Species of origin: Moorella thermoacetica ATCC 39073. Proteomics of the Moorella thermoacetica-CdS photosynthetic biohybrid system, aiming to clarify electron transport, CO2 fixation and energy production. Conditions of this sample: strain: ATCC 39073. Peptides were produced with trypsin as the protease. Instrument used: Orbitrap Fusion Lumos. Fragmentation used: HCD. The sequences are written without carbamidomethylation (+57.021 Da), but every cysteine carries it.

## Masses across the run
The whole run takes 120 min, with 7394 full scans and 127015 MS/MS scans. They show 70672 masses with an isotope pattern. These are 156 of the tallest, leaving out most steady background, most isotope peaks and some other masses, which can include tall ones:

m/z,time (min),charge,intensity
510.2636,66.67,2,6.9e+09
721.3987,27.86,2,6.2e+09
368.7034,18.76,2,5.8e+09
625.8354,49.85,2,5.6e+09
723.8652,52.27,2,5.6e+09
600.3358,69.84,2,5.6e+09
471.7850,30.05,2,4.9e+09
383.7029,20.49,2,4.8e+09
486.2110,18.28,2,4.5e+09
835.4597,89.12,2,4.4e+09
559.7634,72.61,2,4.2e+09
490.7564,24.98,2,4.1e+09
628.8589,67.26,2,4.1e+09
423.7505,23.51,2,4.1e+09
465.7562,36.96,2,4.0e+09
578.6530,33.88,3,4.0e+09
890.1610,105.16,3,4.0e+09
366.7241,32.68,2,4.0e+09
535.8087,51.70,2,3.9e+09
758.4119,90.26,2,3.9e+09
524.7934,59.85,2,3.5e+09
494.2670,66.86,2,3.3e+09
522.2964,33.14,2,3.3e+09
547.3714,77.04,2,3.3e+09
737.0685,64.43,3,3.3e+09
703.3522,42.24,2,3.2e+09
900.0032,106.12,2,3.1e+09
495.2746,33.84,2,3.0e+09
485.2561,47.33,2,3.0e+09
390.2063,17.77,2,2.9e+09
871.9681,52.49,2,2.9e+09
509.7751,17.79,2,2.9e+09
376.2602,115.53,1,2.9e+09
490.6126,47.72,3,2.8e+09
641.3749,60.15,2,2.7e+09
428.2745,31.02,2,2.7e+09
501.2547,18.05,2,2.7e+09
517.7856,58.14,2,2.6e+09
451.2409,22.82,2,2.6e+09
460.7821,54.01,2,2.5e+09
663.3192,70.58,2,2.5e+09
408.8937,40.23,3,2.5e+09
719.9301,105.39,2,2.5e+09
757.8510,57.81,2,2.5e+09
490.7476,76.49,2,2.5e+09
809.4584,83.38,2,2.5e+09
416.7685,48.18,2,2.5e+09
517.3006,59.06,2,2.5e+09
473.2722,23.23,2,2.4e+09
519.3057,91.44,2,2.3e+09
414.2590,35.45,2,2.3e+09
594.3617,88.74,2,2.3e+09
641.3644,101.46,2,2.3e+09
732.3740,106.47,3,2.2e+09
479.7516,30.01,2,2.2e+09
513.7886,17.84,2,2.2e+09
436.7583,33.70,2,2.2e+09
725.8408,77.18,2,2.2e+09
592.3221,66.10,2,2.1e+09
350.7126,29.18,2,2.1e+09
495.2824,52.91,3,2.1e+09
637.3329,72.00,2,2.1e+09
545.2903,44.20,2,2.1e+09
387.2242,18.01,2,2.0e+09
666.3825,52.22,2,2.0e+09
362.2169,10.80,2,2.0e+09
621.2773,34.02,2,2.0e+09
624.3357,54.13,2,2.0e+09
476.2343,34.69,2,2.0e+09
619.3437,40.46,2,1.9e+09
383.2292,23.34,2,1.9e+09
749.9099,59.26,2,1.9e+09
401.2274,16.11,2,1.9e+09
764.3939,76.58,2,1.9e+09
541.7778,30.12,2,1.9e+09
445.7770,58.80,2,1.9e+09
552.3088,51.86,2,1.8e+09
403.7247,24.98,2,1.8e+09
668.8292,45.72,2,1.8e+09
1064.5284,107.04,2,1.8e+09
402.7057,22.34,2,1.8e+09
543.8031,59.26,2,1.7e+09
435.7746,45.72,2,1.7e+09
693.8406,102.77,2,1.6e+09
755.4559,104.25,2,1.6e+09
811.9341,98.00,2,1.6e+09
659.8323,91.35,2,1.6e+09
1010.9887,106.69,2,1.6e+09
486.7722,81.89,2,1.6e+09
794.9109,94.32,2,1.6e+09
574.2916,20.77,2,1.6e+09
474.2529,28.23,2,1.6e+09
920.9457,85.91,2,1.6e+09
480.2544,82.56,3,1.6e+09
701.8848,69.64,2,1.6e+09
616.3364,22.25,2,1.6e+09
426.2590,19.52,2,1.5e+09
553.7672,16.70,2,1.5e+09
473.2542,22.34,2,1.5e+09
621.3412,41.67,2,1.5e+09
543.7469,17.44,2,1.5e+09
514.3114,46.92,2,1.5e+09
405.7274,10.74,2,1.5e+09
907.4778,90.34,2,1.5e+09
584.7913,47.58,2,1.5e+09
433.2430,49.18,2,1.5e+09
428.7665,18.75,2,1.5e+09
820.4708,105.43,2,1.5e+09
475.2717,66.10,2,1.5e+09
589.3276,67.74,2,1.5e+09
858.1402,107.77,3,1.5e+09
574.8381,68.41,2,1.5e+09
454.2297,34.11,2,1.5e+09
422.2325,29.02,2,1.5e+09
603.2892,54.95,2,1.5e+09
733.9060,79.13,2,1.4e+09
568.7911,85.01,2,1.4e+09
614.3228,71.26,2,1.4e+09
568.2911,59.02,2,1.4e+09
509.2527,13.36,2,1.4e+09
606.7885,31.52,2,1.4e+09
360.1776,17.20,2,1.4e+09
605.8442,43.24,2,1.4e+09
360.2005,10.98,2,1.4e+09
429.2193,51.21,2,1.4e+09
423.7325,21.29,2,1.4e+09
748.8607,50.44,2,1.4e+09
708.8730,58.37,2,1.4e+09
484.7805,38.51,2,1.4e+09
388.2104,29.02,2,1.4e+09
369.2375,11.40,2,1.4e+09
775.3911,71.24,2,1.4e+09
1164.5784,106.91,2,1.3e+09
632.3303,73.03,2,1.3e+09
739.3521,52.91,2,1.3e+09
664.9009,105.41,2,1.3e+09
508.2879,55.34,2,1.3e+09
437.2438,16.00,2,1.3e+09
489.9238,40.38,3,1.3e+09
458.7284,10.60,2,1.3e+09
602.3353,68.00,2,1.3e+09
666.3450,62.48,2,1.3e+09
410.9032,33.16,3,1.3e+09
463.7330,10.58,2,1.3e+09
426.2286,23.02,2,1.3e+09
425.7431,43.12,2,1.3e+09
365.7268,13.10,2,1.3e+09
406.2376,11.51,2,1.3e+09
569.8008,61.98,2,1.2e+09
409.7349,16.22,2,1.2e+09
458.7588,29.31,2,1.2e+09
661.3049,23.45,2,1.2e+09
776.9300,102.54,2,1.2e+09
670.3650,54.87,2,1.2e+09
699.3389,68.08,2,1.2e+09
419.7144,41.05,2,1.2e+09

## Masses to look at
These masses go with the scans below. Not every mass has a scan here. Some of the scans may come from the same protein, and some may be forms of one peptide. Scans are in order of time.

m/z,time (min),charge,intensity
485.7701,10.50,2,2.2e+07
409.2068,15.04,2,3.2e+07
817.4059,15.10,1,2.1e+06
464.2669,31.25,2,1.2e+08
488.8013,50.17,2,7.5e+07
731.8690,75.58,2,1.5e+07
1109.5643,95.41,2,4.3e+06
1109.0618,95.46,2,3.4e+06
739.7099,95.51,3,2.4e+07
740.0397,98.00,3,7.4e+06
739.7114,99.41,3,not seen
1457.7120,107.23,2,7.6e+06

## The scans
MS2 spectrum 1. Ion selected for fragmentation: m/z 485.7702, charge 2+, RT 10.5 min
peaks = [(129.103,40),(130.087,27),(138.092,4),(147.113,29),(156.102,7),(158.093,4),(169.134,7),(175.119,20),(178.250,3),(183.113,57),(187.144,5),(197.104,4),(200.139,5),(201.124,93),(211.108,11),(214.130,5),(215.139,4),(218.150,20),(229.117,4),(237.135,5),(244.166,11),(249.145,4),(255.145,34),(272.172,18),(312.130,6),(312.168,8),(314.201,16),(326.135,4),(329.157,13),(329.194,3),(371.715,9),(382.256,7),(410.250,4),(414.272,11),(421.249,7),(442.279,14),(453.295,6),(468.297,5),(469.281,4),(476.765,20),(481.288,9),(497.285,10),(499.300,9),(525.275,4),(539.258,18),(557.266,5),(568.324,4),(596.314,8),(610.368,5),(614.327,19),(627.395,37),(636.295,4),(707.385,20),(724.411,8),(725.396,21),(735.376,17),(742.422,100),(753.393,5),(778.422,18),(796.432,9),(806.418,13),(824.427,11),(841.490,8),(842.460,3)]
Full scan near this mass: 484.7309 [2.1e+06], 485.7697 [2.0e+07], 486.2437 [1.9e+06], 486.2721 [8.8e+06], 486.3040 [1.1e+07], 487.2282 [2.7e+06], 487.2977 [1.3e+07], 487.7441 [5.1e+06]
Shortlist:
#1 EVDGRPVAK | confident
Marked peaks: [(129.103, "y1-18"), (130.087, "y1-17"), (147.113, "y1"), (200.139, "y2-18"), (201.124, "a2"), (211.108, "b2-18"), (214.130, "internal GR"), (218.150, "y2"), (229.117, "b2"), (314.201, "y6^2"), (326.135, "b3-18"), (329.157, "internal DGR"), (371.715, "y7^2"), (410.250, "internal GRPV"), (414.272, "y4"), (421.249, "y8^2"), (476.765, "prec-18^2"), (539.258, "b5-18"), (557.266, "b5"), (610.368, "y6-17"), (627.395, "y6"), (724.411, "y7-18"), (725.396, "y7-17"), (735.376, "b7-18"), (742.422, "y7"), (753.393, "b7"), (796.432, "a8"), (806.418, "b8-18"), (824.427, "b8"), (841.490, "y8")]

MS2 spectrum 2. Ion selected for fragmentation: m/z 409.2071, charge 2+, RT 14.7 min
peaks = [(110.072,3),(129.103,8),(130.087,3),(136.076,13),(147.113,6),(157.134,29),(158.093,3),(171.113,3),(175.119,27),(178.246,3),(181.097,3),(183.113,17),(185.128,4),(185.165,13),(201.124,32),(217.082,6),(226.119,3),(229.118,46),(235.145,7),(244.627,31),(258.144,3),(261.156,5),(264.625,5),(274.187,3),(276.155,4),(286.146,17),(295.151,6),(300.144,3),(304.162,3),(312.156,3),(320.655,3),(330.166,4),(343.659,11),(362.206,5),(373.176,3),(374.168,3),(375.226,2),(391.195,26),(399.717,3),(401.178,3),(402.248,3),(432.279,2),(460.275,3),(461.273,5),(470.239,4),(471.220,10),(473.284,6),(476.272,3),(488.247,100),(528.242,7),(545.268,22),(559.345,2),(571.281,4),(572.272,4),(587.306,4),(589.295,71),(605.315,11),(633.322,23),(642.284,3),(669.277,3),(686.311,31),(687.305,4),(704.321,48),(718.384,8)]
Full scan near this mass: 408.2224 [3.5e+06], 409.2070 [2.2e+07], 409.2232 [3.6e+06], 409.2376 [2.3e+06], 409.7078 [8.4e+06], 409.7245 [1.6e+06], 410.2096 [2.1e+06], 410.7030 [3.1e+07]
Shortlist:
#1 LDTPSER | confident
Marked peaks: [(158.093, "y1-17"), (175.119, "y1"), (201.124, "a2"), (217.082, "internal DT"), (229.118, "b2"), (244.627, "y4^2"), (295.151, "y5^2"), (304.162, "y2"), (312.156, "b3-18"), (330.166, "b3"), (343.659, "y6-18^2"), (374.168, "y3-17"), (391.195, "y3"), (470.239, "y4-18"), (471.220, "y4-17"), (488.247, "y4"), (571.281, "y5-18"), (572.272, "y5-17"), (589.295, "y5"), (686.311, "y6-18"), (704.321, "y6")]

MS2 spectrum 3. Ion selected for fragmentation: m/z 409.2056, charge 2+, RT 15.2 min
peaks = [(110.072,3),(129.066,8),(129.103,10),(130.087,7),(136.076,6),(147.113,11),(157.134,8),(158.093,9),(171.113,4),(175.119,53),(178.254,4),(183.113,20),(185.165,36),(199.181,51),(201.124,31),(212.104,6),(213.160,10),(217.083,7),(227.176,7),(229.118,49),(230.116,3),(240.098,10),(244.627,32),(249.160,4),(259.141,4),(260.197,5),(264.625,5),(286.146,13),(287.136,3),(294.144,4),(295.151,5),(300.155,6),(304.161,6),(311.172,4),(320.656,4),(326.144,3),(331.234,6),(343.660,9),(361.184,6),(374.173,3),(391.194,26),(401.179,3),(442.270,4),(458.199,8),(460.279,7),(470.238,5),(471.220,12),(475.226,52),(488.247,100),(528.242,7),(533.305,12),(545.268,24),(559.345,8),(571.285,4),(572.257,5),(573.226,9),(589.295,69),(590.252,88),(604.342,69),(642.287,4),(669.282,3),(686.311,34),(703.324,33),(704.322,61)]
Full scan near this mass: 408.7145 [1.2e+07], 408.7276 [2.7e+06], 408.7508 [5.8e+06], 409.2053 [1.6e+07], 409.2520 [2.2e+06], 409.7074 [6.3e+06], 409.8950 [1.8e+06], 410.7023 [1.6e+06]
The same precursor as scan 2 and at about the same time. The peaks in common include that scan's y1, y2, y3, y4, y4^2, y5, y5^2 and y6.
Shortlist:
#1 LDTPSER | confident
Marked peaks: [(158.093, "y1-17"), (175.119, "y1"), (201.124, "a2"), (217.083, "internal DT"), (229.118, "b2"), (244.627, "y4^2"), (287.136, "y2-17"), (295.151, "y5^2"), (304.161, "y2"), (343.660, "y6-18^2"), (391.194, "y3"), (470.238, "y4-18"), (471.220, "y4-17"), (488.247, "y4"), (571.285, "y5-18"), (589.295, "y5"), (686.311, "y6-18"), (704.322, "y6")]

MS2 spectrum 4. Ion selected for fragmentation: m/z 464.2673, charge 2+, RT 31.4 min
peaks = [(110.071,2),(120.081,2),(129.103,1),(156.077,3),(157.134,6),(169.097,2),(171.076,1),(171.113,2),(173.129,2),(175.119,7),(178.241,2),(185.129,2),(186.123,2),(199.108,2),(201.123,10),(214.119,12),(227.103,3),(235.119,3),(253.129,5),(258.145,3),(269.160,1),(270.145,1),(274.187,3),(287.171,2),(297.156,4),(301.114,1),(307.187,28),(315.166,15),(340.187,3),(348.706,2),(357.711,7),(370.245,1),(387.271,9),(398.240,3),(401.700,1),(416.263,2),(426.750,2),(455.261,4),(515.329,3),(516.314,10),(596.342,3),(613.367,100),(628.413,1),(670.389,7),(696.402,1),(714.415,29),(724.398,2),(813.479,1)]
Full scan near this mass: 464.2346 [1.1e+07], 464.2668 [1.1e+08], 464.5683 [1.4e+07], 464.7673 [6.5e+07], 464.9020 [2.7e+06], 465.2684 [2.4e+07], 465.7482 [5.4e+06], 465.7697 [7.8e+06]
Shortlist:
#1 GGVTPELVR | confident
Marked peaks: [(171.113, "internal TP-28"), (173.129, "internal VT-28"), (175.119, "y1"), (186.123, "a3"), (199.108, "internal TP"), (201.123, "internal VT"), (214.119, "b3"), (227.103, "internal PE"), (258.145, "internal GVT"), (274.187, "y2"), (287.171, "a4"), (297.156, "b4-18"), (307.187, "y5^2"), (315.166, "b4"), (340.187, "internal PEL"), (348.706, "y6-18^2"), (357.711, "y6^2"), (370.245, "y3-17"), (387.271, "y3"), (398.240, "y7-18^2"), (426.750, "y8-18^2"), (455.261, "prec-18^2"), (516.314, "y4"), (596.342, "y5-17"), (613.367, "y5"), (696.402, "y6-18"), (714.415, "y6"), (813.479, "y7")]

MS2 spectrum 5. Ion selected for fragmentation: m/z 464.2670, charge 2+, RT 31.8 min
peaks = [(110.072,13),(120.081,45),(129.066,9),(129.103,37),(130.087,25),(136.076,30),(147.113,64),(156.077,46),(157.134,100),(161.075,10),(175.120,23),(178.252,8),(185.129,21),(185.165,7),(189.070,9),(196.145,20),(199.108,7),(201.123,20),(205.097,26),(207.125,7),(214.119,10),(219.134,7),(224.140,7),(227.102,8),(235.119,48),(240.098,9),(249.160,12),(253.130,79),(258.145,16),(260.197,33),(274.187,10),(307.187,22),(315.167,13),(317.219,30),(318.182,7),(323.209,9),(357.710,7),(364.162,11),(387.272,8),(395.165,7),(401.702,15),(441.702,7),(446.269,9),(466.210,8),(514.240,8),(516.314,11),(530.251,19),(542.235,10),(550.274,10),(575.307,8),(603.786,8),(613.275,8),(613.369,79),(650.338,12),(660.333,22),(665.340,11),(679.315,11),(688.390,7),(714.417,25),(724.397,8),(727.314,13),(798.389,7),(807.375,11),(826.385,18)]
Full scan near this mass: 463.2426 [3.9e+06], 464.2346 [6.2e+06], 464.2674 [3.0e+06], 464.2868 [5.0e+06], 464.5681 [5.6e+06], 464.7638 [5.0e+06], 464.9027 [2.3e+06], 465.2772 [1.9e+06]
The same precursor as scan 4 and at about the same time. Recurring here: that scan's y1, y2, y3, y4, y5, y5^2, y6 and y6^2.
Shortlist:
#1 GGVTPELVR | confident
Marked peaks: [(175.120, "y1"), (214.119, "b3"), (274.187, "y2"), (307.187, "y5^2"), (315.167, "b4"), (357.710, "y6^2"), (387.272, "y3"), (516.314, "y4"), (613.369, "y5"), (714.417, "y6")]

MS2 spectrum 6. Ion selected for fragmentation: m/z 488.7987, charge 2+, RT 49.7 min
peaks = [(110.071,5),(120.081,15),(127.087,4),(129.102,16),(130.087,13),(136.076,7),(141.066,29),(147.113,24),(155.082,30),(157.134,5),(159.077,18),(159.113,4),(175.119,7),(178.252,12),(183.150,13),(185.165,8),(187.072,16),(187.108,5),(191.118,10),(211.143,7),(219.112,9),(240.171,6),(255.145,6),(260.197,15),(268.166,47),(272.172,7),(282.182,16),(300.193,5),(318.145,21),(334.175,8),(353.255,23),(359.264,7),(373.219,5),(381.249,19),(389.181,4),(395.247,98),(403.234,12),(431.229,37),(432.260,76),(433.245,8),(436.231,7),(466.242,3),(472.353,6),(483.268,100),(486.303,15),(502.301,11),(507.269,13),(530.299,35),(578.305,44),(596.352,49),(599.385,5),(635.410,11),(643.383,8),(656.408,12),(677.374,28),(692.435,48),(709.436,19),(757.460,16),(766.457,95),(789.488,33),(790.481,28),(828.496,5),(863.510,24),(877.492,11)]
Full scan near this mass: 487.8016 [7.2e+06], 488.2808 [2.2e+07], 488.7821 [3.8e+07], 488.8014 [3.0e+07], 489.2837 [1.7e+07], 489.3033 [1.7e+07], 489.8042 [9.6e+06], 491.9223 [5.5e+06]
Shortlist:
#1 LPGIIPNPR | fairly confident
Marked peaks: [(175.119, "y1"), (183.150, "a2"), (211.143, "b2"), (240.171, "a3"), (255.145, "y2-17"), (268.166, "b3"), (272.172, "y2"), (353.255, "a4"), (381.249, "b4"), (432.260, "y8^2"), (466.242, "y4-17"), (483.268, "y4"), (596.352, "y5"), (709.436, "y6"), (766.457, "y7"), (863.510, "y8")]
Looks chimeric with: FATGILTPR/2 at m/z 488.28, with b2 219.112, y3 373.219, y4 486.303, y5 599.385, y6 656.408, y7 757.460, y8 828.496

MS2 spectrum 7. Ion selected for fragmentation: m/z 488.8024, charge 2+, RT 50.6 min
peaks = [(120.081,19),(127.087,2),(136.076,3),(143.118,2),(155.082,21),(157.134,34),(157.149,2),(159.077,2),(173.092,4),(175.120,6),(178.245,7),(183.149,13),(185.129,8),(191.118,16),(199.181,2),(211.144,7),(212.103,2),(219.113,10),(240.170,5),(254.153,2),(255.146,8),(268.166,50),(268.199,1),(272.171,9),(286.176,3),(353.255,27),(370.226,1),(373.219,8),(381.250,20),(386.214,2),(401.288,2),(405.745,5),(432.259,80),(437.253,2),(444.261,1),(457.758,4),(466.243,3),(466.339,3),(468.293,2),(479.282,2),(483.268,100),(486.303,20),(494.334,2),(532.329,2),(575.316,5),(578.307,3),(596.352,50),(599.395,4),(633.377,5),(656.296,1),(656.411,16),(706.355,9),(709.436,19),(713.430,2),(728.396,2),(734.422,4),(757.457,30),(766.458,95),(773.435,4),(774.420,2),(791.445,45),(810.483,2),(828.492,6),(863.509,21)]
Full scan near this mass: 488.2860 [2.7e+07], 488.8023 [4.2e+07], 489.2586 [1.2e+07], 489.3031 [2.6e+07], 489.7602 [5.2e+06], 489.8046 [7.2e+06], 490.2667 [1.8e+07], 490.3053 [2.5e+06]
Same precursor as scan 6. The peaks in common include scan 6's y1, y2, y4, y5, y6, y7, y8 and y8^2.
Shortlist:
#1 LPGIIPNPR | confident
Marked peaks: [(127.087, "internal PG-28"), (155.082, "internal PG"), (175.120, "y1"), (183.149, "a2"), (211.144, "b2"), (212.103, "internal PN"), (240.170, "a3"), (255.146, "y2-17"), (268.166, "b3"), (272.171, "y2"), (353.255, "a4"), (381.250, "b4"), (386.214, "y3"), (432.259, "y8^2"), (466.243, "y4-17"), (466.339, "a5"), (483.268, "y4"), (494.334, "b5"), (596.352, "y5"), (709.436, "y6"), (766.458, "y7"), (863.509, "y8")]
Looks chimeric with: FATGILTPR/2 at m/z 488.29, with b2 219.113, y3 373.219, y4 486.303, y6 656.411, y7 757.457, y8 828.492

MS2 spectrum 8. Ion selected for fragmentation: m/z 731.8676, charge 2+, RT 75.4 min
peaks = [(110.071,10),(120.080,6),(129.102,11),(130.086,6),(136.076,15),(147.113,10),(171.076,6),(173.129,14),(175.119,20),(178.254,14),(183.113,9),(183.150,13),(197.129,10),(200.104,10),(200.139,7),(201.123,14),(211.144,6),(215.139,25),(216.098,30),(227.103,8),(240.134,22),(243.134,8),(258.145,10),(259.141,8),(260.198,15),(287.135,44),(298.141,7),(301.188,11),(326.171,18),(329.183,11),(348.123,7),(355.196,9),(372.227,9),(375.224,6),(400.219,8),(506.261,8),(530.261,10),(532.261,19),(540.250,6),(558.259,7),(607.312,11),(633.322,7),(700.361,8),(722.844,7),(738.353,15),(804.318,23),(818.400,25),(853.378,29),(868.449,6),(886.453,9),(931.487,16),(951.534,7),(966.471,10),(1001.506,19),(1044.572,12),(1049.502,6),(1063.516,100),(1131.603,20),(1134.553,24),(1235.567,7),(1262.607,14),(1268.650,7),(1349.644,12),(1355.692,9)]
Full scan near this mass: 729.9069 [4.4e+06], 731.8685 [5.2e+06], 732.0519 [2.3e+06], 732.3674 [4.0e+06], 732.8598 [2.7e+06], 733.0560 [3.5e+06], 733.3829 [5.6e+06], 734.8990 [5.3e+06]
Shortlist:
#1 ISGAAPIDMTMDLK | confident
Marked peaks: [(129.102, "y1-18"), (130.086, "y1-17"), (147.113, "y1"), (173.129, "a2"), (183.113, "b2-18"), (183.150, "internal PI-28"), (200.104, "internal GAA"), (201.123, "b2"), (211.144, "internal PI"), (216.098, "internal SGA"), (240.134, "b3-18"), (258.145, "b3"), (260.198, "y2"), (287.135, "internal SGAA"), (301.188, "a4"), (326.171, "internal PID"), (329.183, "b4"), (348.123, "internal DMT"), (372.227, "a5"), (375.224, "y3"), (400.219, "b5"), (506.261, "y4"), (532.261, "y9^2"), (558.259, "internal PIDMT"), (607.312, "y5"), (738.353, "y6"), (853.378, "y7"), (966.471, "y8"), (1063.516, "y9"), (1134.553, "y10"), (1262.607, "y12"), (1349.644, "y13")]

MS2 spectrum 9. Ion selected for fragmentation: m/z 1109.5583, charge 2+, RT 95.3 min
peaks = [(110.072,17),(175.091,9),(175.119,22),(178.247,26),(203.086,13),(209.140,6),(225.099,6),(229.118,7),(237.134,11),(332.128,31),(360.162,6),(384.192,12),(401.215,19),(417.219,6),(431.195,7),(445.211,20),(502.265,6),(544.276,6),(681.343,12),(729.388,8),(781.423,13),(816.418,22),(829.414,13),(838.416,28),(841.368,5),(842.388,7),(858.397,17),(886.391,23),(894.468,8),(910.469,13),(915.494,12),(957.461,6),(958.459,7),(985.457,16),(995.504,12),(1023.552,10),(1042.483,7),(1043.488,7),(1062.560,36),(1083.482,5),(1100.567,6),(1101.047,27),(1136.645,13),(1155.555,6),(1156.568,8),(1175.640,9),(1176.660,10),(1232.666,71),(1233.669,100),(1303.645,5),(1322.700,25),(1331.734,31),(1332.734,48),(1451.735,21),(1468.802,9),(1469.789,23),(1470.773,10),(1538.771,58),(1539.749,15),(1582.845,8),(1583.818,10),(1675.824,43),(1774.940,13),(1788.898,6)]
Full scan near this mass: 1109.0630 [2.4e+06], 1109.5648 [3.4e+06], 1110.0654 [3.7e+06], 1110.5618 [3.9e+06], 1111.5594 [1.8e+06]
Shortlist:
#1 LDMAGFNHVGIFVSGGLTPER isolated at M+1 | confident
Marked peaks: [(110.072, "Imm-H"), (175.119, "y1"), (229.118, "b2"), (360.162, "b3"), (384.192, "y3-17"), (401.215, "y3"), (431.195, "b4"), (502.265, "y4"), (729.388, "y7"), (816.418, "y8"), (858.397, "a8"), (886.391, "b8"), (915.494, "y9"), (957.461, "a9"), (958.459, "a9 iso1"), (985.457, "b9"), (1042.483, "b10"), (1043.488, "b10 iso1"), (1062.560, "y10"), (1100.567, "prec-17^2"), (1155.555, "b11"), (1156.568, "b11 iso1"), (1175.640, "y11"), (1232.666, "y12"), (1233.669, "y12 iso1"), (1331.734, "y13"), (1332.734, "y13 iso1"), (1468.802, "y14"), (1582.845, "y15")]

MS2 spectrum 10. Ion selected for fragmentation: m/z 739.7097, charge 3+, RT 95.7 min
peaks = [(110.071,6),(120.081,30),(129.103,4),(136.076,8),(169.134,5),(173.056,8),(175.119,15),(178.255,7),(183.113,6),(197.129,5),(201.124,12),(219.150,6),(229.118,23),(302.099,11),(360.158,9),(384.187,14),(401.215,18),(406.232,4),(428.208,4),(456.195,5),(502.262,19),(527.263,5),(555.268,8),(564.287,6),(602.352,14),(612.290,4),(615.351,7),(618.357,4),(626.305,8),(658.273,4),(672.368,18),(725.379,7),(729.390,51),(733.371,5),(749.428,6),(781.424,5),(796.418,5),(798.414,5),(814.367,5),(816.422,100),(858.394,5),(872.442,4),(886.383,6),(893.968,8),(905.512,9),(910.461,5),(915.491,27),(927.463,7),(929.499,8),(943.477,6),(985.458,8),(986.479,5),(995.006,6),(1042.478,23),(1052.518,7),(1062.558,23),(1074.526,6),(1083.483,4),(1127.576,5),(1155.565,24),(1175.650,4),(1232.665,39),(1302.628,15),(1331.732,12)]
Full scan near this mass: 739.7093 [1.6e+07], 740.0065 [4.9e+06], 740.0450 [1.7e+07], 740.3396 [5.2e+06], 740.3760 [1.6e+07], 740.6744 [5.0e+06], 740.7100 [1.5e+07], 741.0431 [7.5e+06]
Shortlist:
#1 LDMAGFNHVGIFVSGGLTPER | confident
Marked peaks: [(110.071, "Imm-H"), (120.081, "Imm-F"), (175.119, "y1"), (201.124, "a2"), (229.118, "b2"), (360.158, "b3"), (384.187, "y3-17"), (401.215, "y3"), (502.262, "y4"), (615.351, "y5"), (672.368, "y6"), (729.390, "y7"), (798.414, "y8-18"), (816.422, "y8"), (858.394, "a8"), (886.383, "b8"), (893.968, "y17^2"), (915.491, "y9"), (985.458, "b9"), (995.006, "y19^2"), (1042.478, "b10"), (1052.518, "y20^2"), (1062.558, "y10"), (1155.565, "b11"), (1175.650, "y11"), (1232.665, "y12"), (1302.628, "b12"), (1331.732, "y13")]

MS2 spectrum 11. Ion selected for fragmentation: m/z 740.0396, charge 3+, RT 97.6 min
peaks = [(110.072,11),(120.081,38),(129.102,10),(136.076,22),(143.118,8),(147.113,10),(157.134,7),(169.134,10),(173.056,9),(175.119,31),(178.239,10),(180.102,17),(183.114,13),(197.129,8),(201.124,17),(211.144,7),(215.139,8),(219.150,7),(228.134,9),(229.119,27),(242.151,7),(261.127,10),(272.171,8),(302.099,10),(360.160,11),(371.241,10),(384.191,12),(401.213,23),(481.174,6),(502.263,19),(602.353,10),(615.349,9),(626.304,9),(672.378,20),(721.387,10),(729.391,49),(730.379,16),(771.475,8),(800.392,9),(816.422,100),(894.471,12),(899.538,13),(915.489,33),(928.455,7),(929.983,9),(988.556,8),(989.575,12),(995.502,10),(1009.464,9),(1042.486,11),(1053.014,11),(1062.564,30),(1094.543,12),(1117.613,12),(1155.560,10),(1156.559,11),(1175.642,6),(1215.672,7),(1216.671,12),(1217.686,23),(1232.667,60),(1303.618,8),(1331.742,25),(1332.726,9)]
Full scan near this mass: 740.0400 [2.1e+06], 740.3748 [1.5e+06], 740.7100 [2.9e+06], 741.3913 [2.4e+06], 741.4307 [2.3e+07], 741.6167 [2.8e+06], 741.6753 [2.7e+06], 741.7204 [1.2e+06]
Compared with scan 10, the neutral mass is about 0.99 Da heavier. Shared peaks include scan 10's y6, y7, y8, y9, y10, y11, y12 and y13. Moved by the same mass, divided by the ion's charge: that scan's b11 to 1156.559, b12 to 1303.618, y17^2 to 894.471, y19^2 to 995.502, y20^2 to 1053.014.
Shortlist:
#1 LDMAGFN(deam)HVGIFVSGGLTPER | fairly confident
Marked peaks: [(110.072, "Imm-H"), (120.081, "Imm-F"), (175.119, "y1"), (197.129, "internal LT-18"), (201.124, "a2"), (215.139, "internal LT"), (228.134, "internal GGL"), (229.119, "b2"), (360.160, "b3"), (384.191, "y3-17"), (401.213, "y3"), (502.263, "y4"), (615.349, "y5"), (672.378, "y6"), (729.391, "y7"), (816.422, "y8"), (894.471, "y17^2"), (915.489, "y9"), (929.983, "y18^2"), (995.502, "y19^2"), (1053.014, "y20^2"), (1062.564, "y10"), (1156.559, "b11"), (1175.642, "y11"), (1232.667, "y12"), (1303.618, "b12"), (1331.742, "y13")]

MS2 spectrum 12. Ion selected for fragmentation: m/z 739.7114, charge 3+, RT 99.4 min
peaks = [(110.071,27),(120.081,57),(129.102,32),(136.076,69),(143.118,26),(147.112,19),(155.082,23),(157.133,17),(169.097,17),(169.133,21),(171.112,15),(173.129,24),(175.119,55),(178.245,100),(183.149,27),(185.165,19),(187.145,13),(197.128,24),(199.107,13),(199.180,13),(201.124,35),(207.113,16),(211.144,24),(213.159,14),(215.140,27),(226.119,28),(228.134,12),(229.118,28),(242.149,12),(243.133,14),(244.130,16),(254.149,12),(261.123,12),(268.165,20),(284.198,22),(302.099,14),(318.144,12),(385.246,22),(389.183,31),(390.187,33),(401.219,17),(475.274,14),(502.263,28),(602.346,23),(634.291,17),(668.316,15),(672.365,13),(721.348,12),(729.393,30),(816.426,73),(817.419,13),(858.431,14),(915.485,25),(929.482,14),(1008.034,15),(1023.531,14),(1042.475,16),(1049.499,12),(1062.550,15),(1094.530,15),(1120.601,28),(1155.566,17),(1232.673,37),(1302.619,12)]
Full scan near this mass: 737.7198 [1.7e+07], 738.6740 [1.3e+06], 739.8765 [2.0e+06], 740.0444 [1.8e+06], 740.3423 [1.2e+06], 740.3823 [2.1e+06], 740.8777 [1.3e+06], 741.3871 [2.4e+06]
Same precursor as scan 10, but 4 min later. Recurring here: that scan's y3, y4, y6, y7, y8, y9, y10 and y12.
Shortlist:
#1 LDMAGFNHVGIFVSGGLTPER | confident
Marked peaks: [(110.071, "Imm-H"), (120.081, "Imm-F"), (175.119, "y1"), (201.124, "a2"), (226.119, "internal VSG-18"), (228.134, "internal GGL"), (229.118, "b2"), (244.130, "internal VSG"), (401.219, "y3"), (502.263, "y4"), (672.365, "y6"), (729.393, "y7"), (816.426, "y8"), (858.431, "b17^2"), (915.485, "y9"), (929.482, "y18^2"), (1042.475, "b10"), (1062.550, "y10"), (1155.566, "b11"), (1232.673, "y12"), (1302.619, "b12")]

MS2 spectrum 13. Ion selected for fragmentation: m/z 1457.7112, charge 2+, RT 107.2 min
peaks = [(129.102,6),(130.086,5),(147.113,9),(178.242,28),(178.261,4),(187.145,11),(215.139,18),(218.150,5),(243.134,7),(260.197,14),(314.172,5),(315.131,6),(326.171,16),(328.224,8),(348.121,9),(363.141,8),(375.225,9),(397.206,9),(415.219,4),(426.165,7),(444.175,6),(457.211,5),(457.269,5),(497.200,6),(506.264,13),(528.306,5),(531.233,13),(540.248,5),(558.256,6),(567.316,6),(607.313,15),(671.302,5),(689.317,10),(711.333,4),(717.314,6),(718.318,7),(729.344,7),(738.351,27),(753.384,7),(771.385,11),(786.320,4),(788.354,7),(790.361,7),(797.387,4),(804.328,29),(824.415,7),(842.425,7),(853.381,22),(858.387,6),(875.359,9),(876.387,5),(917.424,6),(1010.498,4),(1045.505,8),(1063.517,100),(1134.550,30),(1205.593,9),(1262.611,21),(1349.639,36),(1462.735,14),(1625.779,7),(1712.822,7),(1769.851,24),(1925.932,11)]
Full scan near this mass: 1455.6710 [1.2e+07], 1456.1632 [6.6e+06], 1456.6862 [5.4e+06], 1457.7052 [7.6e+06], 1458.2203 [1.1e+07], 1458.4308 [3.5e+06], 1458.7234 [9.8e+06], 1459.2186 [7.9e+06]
Relative to scan 8, the neutral mass is about 1451.69 Da heavier. Shared peaks include that scan's y4, y5, y6, y7, y9, y10, y12 and y13.
Shortlist:
#1 TLIEAGADAFGVGSYISGAAPIDMTMDLK | confident
Marked peaks: [(129.102, "y1-18"), (130.086, "y1-17"), (147.113, "y1"), (187.145, "a2"), (215.139, "b2"), (243.134, "internal IE"), (260.197, "y2"), (314.172, "internal IEA"), (315.131, "internal AGAD"), (326.171, "internal PID"), (328.224, "b3"), (348.121, "internal DMT"), (375.225, "y3"), (397.206, "internal APID"), (457.211, "internal PIDM"), (457.269, "b4"), (506.264, "y4"), (528.306, "b5"), (558.256, "internal PIDMT"), (567.316, "b6-18"), (607.313, "y5"), (738.351, "y6"), (753.384, "b8-18"), (771.385, "b8"), (824.415, "b9-18"), (842.425, "b9"), (853.381, "y7"), (1045.505, "y9-18"), (1063.517, "y9"), (1134.550, "y10"), (1205.593, "y11"), (1262.611, "y12"), (1349.639, "y13"), (1462.735, "y14"), (1625.779, "y15"), (1712.822, "y16"), (1769.851, "y17"), (1925.932, "y19")]

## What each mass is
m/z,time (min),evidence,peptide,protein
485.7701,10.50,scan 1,EVDGRPVAK,nicotinate phosphoribosyltransferase (Q2RHF3)
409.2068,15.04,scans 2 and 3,LDTPSER,nicotinate phosphoribosyltransferase (Q2RHF3)
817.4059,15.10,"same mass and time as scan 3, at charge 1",LDTPSER,nicotinate phosphoribosyltransferase (Q2RHF3)
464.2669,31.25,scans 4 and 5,GGVTPELVR,nicotinate phosphoribosyltransferase (Q2RHF3)
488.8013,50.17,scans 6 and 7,LPGIIPNPR,nicotinate phosphoribosyltransferase (Q2RHF3)
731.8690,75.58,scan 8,ISGAAPIDMTMDLK,nicotinate phosphoribosyltransferase (Q2RHF3)
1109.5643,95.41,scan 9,LDMAGFNHVGIFVSGGLTPER isolated at M+1,nicotinate phosphoribosyltransferase (Q2RHF3)
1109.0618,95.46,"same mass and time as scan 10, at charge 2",LDMAGFNHVGIFVSGGLTPER,nicotinate phosphoribosyltransferase (Q2RHF3)
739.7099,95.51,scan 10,LDMAGFNHVGIFVSGGLTPER,nicotinate phosphoribosyltransferase (Q2RHF3)
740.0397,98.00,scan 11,LDMAGFN(deam)HVGIFVSGGLTPER,nicotinate phosphoribosyltransferase (Q2RHF3)
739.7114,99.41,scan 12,LDMAGFNHVGIFVSGGLTPER,nicotinate phosphoribosyltransferase (Q2RHF3)
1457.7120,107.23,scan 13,TLIEAGADAFGVGSYISGAAPIDMTMDLK,nicotinate phosphoribosyltransferase (Q2RHF3)

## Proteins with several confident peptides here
- Scans 1, 2, 3, 4, 5, 6, 7, 8, 9, 10, 11, 12 and 13: 7 peptides of nicotinate phosphoribosyltransferase (Moth_1836, Q2RHF3). These scans cover residues 248-263, 269-289, 292-329 and 333-341 of its 346 residues.